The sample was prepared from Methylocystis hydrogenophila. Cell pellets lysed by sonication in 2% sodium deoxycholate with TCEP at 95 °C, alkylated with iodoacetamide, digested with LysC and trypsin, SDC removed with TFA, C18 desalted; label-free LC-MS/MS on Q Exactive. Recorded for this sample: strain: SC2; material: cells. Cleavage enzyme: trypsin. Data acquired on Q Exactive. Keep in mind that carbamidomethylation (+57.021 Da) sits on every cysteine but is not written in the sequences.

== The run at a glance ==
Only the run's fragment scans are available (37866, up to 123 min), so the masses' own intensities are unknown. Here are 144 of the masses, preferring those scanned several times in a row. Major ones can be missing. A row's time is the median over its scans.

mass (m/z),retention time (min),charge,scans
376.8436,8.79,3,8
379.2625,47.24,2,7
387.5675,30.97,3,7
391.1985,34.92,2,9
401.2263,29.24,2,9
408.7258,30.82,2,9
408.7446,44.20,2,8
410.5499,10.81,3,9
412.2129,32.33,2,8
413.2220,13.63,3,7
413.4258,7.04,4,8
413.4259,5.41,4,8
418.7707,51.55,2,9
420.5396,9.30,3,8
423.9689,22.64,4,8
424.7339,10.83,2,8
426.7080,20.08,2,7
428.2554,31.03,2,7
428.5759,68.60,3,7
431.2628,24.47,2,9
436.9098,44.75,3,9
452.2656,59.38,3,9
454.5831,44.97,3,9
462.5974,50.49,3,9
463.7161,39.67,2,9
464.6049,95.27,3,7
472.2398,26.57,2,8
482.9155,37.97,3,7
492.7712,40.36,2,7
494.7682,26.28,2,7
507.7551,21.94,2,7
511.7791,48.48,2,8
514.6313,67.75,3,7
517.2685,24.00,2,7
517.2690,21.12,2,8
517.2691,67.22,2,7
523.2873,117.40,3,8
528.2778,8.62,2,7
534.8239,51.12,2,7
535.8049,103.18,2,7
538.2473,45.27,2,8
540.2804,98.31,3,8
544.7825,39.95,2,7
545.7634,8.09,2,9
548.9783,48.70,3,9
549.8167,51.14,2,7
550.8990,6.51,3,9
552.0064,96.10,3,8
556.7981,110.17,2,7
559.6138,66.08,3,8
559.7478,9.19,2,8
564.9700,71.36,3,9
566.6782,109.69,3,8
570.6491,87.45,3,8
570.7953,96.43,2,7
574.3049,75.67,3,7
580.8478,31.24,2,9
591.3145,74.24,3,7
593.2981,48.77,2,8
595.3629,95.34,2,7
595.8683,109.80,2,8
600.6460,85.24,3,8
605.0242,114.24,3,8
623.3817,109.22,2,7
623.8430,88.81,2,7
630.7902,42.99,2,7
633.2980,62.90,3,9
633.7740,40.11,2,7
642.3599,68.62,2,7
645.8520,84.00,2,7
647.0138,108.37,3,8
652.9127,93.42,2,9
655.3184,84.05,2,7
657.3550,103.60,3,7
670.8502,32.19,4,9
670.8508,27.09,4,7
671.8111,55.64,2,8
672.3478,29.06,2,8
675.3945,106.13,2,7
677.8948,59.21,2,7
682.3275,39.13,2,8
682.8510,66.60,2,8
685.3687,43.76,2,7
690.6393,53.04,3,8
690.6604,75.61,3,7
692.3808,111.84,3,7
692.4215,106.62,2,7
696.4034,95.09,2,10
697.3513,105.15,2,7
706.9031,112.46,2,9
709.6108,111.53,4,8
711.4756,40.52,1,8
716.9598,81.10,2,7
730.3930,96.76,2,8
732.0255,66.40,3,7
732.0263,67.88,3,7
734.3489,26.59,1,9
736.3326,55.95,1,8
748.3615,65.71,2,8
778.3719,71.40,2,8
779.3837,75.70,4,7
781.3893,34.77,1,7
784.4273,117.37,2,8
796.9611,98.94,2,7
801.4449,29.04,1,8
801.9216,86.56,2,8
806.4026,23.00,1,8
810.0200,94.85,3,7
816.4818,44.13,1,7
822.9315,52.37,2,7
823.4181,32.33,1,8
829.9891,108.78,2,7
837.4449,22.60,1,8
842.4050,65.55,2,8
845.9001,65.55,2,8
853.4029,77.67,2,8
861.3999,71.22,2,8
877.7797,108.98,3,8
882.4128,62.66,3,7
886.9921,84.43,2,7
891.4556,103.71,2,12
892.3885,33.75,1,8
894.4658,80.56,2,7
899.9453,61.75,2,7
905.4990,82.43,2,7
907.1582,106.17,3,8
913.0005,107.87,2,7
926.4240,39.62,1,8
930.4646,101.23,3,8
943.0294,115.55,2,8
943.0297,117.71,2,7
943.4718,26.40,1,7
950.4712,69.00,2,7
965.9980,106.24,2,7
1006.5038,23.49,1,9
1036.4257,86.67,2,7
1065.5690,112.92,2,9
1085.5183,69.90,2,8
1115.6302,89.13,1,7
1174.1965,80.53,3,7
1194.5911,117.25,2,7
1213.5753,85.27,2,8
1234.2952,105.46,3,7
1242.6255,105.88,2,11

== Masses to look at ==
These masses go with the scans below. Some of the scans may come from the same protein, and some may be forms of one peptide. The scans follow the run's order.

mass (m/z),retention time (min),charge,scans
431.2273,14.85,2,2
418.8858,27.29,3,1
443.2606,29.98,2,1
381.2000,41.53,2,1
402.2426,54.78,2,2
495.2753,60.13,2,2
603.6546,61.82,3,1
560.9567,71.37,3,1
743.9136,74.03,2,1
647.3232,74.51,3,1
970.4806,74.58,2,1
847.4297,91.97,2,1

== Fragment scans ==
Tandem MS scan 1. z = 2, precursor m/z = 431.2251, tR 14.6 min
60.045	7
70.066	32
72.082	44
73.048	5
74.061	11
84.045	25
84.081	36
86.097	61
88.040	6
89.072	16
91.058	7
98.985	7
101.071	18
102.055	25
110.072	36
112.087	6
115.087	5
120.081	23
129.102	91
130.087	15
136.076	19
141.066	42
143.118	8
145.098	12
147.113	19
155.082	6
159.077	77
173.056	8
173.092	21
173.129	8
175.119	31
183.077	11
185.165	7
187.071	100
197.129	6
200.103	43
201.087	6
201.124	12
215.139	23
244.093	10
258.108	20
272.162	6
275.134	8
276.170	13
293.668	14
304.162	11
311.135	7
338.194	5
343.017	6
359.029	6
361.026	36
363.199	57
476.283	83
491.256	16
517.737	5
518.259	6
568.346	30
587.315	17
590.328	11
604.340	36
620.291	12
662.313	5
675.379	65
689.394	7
Call: GEAQLSTR [0.99]
Assignments:
- 60.05: Imm-S
- 74.06: Imm-T
- 84.05: Imm-E-H2O
- 86.10: Imm-L/I
- 101.07: Imm-Q
- 102.06: Imm-E
- 112.09: Imm-R-NH3
- 159.08: a2
- 173.13: int LS-CO
- 175.12: y1
- 183.08: int EA-H2O
- 187.07: b2
- 200.10: int AQ
- 201.09: int EA
- 201.12: int LS
- 258.11: b3
- 276.17: y2
- 293.67: y5-H2O(2+)
- 338.19: y6(2+)
- 363.20: y3
- 476.28: y4
- 587.32: y5-NH3
- 604.34: y5
- 675.38: y6
Further peaks fit a co-eluting peptide: TAVVTGGTR [z=2] - b2 173.09, b3 272.16, y5 491.26, y6 590.33, y7 689.39

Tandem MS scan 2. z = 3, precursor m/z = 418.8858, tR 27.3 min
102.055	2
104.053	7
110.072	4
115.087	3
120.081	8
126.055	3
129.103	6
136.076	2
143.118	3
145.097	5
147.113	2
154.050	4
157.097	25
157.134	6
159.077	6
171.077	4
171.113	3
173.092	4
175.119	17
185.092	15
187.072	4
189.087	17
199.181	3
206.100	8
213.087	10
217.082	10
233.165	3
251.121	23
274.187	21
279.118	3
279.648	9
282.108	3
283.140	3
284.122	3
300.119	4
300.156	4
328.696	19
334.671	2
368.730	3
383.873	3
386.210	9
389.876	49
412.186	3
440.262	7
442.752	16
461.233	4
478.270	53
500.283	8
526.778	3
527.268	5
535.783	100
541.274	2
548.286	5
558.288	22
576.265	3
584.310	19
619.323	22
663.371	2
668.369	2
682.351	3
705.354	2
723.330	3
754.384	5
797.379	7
Call: SPDAIDRPEVR [0.99]
Assignments:
- 102.06: Imm-E
- 157.10: a2
- 159.08: int DA-CO
- 175.12: y1
- 185.09: b2
- 187.07: int DA
- 213.09: int PD
- 274.19: y2
- 282.11: b3-H2O
- 284.12: int PDA
- 300.12: b3
- 300.16: int DAI
- 328.70: y5(2+)
- 386.21: y6(2+)
- 389.88: y10(3+)
- 442.75: y7(2+)
- 478.27: y8(2+)
- 500.28: y4
- 526.78: y9-H2O(2+)
- 527.27: y9-NH3(2+)
- 535.78: y9(2+)
- 584.31: y10(2+)
- 754.38: y6-NH3

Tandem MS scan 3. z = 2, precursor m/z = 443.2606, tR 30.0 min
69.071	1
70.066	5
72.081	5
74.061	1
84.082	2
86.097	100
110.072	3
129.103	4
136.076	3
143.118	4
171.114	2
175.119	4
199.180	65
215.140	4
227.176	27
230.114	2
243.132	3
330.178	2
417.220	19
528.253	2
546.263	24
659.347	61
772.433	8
Call: IIIEGQGR [0.99]
Assignments:
- 86.10: Imm-L/I
- 175.12: y1
- 199.18: a2
- 215.14: int IE-CO
- 227.18: b2
- 243.13: int IE
- 330.18: y6(2+)
- 417.22: y4
- 528.25: y5-H2O
- 546.26: y5
- 659.35: y6
- 772.43: y7

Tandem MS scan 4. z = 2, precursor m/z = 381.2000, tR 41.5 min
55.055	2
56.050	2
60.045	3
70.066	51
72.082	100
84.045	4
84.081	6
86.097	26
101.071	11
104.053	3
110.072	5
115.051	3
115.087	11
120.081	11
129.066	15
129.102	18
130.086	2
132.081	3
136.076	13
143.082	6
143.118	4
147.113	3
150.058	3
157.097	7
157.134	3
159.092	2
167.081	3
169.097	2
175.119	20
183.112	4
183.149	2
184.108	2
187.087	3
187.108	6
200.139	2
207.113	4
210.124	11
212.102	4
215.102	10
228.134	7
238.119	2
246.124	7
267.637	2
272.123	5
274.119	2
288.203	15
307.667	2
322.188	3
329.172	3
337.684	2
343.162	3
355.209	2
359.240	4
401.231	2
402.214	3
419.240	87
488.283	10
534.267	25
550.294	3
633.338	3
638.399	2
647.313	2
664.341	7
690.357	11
Call: AGVDPFR [0.99]
Assignments:
- 70.07: Imm-P
- 72.08: Imm-V
- 101.07: a2
- 120.08: Imm-F
- 129.07: b2
- 129.10: int GV-CO
- 157.10: int GV
- 175.12: y1
- 187.11: int VD-CO
- 200.14: a3
- 210.12: b3-H2O
- 215.10: int VD
- 228.13: b3
- 267.64: y4(2+)
- 272.12: int GVD
- 322.19: y2
- 343.16: b4
- 401.23: y3-H2O
- 402.21: y3-NH3
- 419.24: y3
- 534.27: y4
- 633.34: y5
- 690.36: y6

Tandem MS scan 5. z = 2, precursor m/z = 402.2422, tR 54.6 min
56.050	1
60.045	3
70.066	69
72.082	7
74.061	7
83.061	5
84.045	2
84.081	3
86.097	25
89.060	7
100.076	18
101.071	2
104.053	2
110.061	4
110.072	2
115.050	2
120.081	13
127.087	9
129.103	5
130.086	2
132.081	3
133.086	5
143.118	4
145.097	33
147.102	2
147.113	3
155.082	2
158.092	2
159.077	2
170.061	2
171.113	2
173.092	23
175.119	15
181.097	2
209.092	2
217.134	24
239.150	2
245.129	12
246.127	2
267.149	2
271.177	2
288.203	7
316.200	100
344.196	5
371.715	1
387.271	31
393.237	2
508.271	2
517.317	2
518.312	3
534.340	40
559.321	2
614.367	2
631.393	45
Call: ATPFVLR [0.90]
Assignments:
- 70.07: Imm-P
- 72.08: Imm-V
- 74.06: Imm-T
- 86.10: Imm-L/I
- 120.08: Imm-F
- 145.10: a2
- 155.08: b2-H2O
- 158.09: y1-NH3
- 173.09: b2
- 175.12: y1
- 217.13: int PF-CO
- 245.13: int PF
- 271.18: y2-NH3
- 288.20: y2
- 316.20: y5(2+)
- 344.20: int PFV
- 387.27: y3
- 393.24: precursor-H2O(2+)
- 517.32: y4-NH3
- 534.34: y4
- 614.37: y5-NH3
- 631.39: y5

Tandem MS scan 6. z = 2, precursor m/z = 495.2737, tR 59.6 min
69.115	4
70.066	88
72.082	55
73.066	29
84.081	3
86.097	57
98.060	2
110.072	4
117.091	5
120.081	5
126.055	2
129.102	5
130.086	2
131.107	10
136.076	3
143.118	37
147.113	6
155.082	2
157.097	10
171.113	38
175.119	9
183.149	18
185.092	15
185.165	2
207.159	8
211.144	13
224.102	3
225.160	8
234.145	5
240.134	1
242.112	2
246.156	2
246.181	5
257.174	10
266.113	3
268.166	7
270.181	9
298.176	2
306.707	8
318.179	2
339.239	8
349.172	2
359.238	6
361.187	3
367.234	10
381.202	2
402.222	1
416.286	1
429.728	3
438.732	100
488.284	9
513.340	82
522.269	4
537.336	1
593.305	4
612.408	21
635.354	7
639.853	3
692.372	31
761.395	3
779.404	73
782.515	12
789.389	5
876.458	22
Call: LPSGFEIAR [0.99]
Assignments:
- 70.07: Imm-P
- 86.10: Imm-L/I
- 120.08: Imm-F
- 157.10: int PS-CO
- 175.12: y1
- 183.15: a2
- 185.09: int PS
- 211.14: b2
- 224.10: int PSG-H2O
- 242.11: int PSG
- 246.16: y2
- 270.18: a3
- 298.18: b3
- 318.18: y5(2+)
- 359.24: y3
- 381.20: y7-H2O(2+)
- 429.73: y8-H2O(2+)
- 438.73: y8(2+)
- 488.28: y4
- 635.35: y5
- 692.37: y6
- 761.40: y7-H2O
- 779.40: y7
- 876.46: y8

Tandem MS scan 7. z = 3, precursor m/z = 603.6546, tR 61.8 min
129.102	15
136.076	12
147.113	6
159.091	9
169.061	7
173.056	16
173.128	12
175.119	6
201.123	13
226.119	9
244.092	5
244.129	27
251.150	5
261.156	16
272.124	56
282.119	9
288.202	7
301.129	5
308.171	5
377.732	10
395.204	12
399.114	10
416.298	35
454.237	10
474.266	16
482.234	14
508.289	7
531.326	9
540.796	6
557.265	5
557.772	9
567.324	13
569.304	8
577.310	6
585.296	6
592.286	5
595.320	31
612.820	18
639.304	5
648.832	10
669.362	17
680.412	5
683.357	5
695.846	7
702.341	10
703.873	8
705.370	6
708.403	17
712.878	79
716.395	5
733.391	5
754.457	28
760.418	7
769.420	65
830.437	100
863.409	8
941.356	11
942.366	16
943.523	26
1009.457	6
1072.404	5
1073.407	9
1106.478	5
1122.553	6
Call: DGVISLSGHLPSDDLRK [0.99]
Assignments:
- 129.10: y1-H2O
- 147.11: y1
- 173.06: b2
- 173.13: int IS-CO
- 201.12: int IS
- 244.13: a3
- 251.15: int HL
- 272.12: b3
- 282.12: int SGH
- 308.17: int GHL
- 395.20: int LSGH
- 416.30: y3
- 531.33: y4
- 540.80: y9(2+)
- 569.30: y10(2+)
- 612.82: y11(2+)
- 669.36: y12(2+)
- 703.87: y13-H2O(2+)
- 712.88: y13(2+)
- 733.39: y6
- 760.42: y14-H2O(2+)
- 769.42: y14(2+)
- 830.44: y7
- 943.52: y8

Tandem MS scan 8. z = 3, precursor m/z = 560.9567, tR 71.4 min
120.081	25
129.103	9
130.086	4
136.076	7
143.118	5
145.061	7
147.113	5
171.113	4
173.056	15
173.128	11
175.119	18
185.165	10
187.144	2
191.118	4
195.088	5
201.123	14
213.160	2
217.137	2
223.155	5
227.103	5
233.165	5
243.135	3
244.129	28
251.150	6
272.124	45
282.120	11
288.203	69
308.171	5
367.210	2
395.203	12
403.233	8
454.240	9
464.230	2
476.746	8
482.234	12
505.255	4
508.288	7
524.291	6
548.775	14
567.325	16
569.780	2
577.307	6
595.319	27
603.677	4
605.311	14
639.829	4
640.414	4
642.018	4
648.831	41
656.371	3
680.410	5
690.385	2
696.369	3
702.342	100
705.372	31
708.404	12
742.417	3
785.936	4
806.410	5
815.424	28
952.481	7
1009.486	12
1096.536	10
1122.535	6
Compared with scan 7, the neutral mass is about 128.09 Da lighter. Recurring here: scan 7's b2 and b3. Shifted by that mass, divided by the ion's charge: that scan's y3 to 288.20 (y2 here), y4 to 403.23 (y3 here), y7 to 702.34 (y6 here), y8 to 815.42 (y7 here), y9(2+) to 476.75 (y8(2+) here).
Call: DGVISLSGHLPSDDLR [0.99]
Assignments:
- 145.06: a2
- 173.06: b2
- 173.13: int IS-CO
- 175.12: y1
- 185.17: int VI-CO
- 195.09: int GH
- 201.12: int IS
- 213.16: int VI
- 223.16: int HL-CO
- 244.13: a3
- 251.15: int HL
- 272.12: b3
- 282.12: int SGH
- 288.20: y2
- 308.17: int GHL
- 395.20: int LSGH
- 403.23: y3
- 476.75: y8(2+)
- 505.26: y9(2+)
- 548.78: y10(2+)
- 605.31: y11(2+)
- 648.83: y12(2+)
- 696.37: y13-H2O(2+)
- 702.34: y6
- 705.37: y13(2+)
- 815.42: y7
- 952.48: y8
- 1096.54: y10

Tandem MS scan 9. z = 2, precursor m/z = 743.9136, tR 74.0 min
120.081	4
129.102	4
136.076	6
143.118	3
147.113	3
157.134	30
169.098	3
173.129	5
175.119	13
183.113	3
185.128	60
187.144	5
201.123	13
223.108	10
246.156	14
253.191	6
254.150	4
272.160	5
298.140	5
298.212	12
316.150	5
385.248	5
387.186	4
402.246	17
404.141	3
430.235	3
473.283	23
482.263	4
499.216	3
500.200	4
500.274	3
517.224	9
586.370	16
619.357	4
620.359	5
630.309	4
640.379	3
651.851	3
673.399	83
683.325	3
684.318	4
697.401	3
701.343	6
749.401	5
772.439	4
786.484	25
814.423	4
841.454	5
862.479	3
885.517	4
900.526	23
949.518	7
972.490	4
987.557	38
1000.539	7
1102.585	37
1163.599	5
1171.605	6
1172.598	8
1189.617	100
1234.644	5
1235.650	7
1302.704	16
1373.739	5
Call: LAISDSNISLAGVAR [0.99]
Assignments:
- 157.13: a2
- 173.13: int IS-CO
- 175.12: y1
- 183.11: int IS-H2O
- 185.13: b2
- 201.12: int IS
- 246.16: y2
- 254.15: int AIS-H2O
- 272.16: int AIS
- 298.14: int ISD-H2O
- 298.21: b3
- 316.15: int ISD
- 385.25: b4
- 387.19: int AISD
- 402.25: y4
- 404.14: int SDSN
- 473.28: y5
- 482.26: b5-H2O
- 500.27: b5
- 586.37: y6
- 651.85: y13(2+)
- 673.40: y7
- 684.32: b7-NH3
- 701.34: b7
- 786.48: y8
- 814.42: b8
- 900.53: y9
- 987.56: y10
- 1102.59: y11
- 1171.61: y12-H2O
- 1172.60: y12-NH3
- 1189.62: y12
- 1302.70: y13
- 1373.74: y14

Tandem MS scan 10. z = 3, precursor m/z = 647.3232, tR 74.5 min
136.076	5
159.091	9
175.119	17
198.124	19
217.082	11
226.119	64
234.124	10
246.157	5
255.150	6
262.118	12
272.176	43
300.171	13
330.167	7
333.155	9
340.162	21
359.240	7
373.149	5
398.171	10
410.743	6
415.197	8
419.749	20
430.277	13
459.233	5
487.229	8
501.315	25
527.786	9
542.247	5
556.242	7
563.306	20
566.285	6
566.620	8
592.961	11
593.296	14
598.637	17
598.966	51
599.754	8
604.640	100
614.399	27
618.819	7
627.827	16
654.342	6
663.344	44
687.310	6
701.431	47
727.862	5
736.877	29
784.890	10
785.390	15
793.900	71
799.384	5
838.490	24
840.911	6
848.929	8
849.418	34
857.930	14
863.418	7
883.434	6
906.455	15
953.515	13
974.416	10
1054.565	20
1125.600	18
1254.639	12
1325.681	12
Call: GAPQNFAEATDHSLAALAR [0.99]
Assignments:
- 175.12: y1
- 198.12: a3
- 217.08: int TD
- 226.12: b3
- 234.12: int NF-CO
- 246.16: y2
- 262.12: int NF
- 333.16: int NFA
- 340.16: int PQN
- 359.24: y3
- 410.74: y8-H2O(2+)
- 419.75: y8(2+)
- 430.28: y4
- 487.23: int PQNF
- 501.32: y5
- 527.79: y10(2+)
- 563.31: y11(2+)
- 604.64: y17(3+)
- 614.40: y6
- 618.82: y12-H2O(2+)
- 627.83: y12(2+)
- 654.34: y13-H2O(2+)
- 663.34: y13(2+)
- 687.31: int PQNFAE
- 701.43: y7
- 736.88: y14(2+)
- 784.89: y15-H2O(2+)
- 785.39: y15-NH3(2+)
- 793.90: y15(2+)
- 838.49: y8
- 848.93: y16-H2O(2+)
- 849.42: y16-NH3(2+)
- 857.93: y16(2+)
- 883.43: b18(2+)
- 906.46: y17(2+)
- 953.52: y9
- 1054.57: y10
- 1125.60: y11
- 1254.64: y12
- 1325.68: y13

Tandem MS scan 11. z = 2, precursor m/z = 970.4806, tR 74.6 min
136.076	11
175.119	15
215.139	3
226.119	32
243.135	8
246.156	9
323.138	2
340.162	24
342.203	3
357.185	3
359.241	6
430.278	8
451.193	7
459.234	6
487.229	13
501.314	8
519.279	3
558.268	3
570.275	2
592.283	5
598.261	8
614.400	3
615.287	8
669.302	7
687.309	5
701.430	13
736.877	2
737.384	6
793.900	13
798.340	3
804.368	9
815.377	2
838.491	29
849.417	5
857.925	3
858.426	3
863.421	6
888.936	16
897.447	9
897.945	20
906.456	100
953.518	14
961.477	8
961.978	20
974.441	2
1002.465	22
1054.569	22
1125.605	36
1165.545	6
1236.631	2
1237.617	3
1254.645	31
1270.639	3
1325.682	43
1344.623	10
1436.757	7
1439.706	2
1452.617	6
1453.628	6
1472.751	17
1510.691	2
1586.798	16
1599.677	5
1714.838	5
Same neutral mass as scan 10, in a different charge state and at about the same time. Shared peaks include scan 10's y10, y11, y12, y13, y14(2+), y15(2+), y16(2+) and y17(2+).
Call: GAPQNFAEATDHSLAALAR [0.99]
Assignments:
- 175.12: y1
- 226.12: b3
- 246.16: y2
- 340.16: int PQN
- 359.24: y3
- 430.28: y4
- 451.19: b5-NH3
- 487.23: int PQNF
- 501.31: y5
- 558.27: int PQNFA
- 598.26: b6-NH3
- 614.40: y6
- 615.29: b6
- 669.30: b7-NH3
- 687.31: int PQNFAE
- 701.43: y7
- 736.88: y14(2+)
- 793.90: y15(2+)
- 798.34: b8-NH3
- 815.38: b8
- 838.49: y8
- 849.42: y16-NH3(2+)
- 857.93: y16(2+)
- 858.43: y16(2+)+i
- 897.45: y17-H2O(2+)
- 897.95: y17-NH3(2+)
- 906.46: y17(2+)
- 953.52: y9
- 961.48: precursor-H2O(2+)
- 961.98: precursor-NH3(2+)
- 1054.57: y10
- 1125.61: y11
- 1236.63: y12-H2O
- 1237.62: y12-NH3
- 1254.65: y12
- 1325.68: y13
- 1472.75: y14
- 1510.69: b15
- 1586.80: y15
- 1714.84: y16

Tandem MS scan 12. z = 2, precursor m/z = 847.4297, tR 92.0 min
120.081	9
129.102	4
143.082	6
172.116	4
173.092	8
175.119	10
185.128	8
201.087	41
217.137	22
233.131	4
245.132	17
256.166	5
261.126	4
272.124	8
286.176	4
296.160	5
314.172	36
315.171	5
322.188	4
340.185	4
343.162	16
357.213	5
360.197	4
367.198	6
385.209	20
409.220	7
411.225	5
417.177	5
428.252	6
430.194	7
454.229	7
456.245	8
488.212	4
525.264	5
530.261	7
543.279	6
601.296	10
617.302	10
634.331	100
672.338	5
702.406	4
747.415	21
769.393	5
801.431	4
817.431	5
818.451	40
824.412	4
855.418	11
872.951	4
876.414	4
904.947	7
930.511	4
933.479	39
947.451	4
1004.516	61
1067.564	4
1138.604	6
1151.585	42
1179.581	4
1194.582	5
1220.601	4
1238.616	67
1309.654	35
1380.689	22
Call: AEIAASFADALPQSFR [0.99]
Assignments:
- 120.08: Imm-F
- 143.08: int AA
- 173.09: a2
- 175.12: y1
- 185.13: int IA
- 201.09: b2
- 256.17: int IAA
- 286.18: a3
- 296.16: b3-H2O
- 314.17: b3
- 322.19: y2
- 357.21: a4
- 367.20: b4-H2O
- 385.21: b4
- 409.22: y3
- 428.25: a5
- 456.25: b5
- 525.26: b6-H2O
- 543.28: b6
- 617.30: y5-NH3
- 634.33: y5
- 672.34: b7-H2O
- 747.42: y6
- 801.43: y7-NH3
- 818.45: y7
- 876.41: b9
- 933.48: y8
- 947.45: b10
- 1004.52: y9
- 1151.59: y10
- 1220.60: y11-H2O
- 1238.62: y11
- 1309.65: y12
- 1380.69: y13
Further peaks fit a co-eluting peptide: MLVGESLVGDGNEVAHIDLIM[Oxidation]GPR [z=3] - b2 245.13, b5 530.26, y8 930.51, y9 1067.56, y10 1138.60

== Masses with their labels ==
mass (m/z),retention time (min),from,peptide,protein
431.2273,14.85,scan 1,GEAQLSTR,BON domain-containing protein (A0A3G8M9G8)
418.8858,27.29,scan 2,SPDAIDRPEVR,BON domain-containing protein (A0A3G8M9G8)
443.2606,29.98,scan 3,IIIEGQGR,BON domain-containing protein (A0A3G8M9G8)
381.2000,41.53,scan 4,AGVDPFR,BON domain-containing protein (A0A3G8M9G8)
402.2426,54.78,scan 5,ATPFVLR,BON domain-containing protein (A0A3G8M9G8)
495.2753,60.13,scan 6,LPSGFEIAR,BON domain-containing protein (A0A3G8M9G8)
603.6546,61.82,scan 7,DGVISLSGHLPSDDLRK,BON domain-containing protein (A0A3G8M9G8)
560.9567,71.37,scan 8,DGVISLSGHLPSDDLR,BON domain-containing protein (A0A3G8M9G8)
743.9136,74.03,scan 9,LAISDSNISLAGVAR,BON domain-containing protein (A0A3G8M9G8)
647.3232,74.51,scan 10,GAPQNFAEATDHSLAALAR,BON domain-containing protein (A0A3G8M9G8)
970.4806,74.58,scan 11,GAPQNFAEATDHSLAALAR,BON domain-containing protein (A0A3G8M9G8)
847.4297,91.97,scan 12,AEIAASFADALPQSFR,BON domain-containing protein (A0A3G8M9G8)

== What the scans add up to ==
- Scans 1, 2, 3, 4, 5, 6, 7, 8, 9, 10, 11 and 12: 11 peptides of BON domain-containing protein (EHO51_09180, A0A3G8M9G8, Methylocystis rosea). These scans cover residues 50-60, 104-110, 233-249, 305-312, 328-336, 395-413, 419-433, 439-462 and 551-557 of its 589 residues.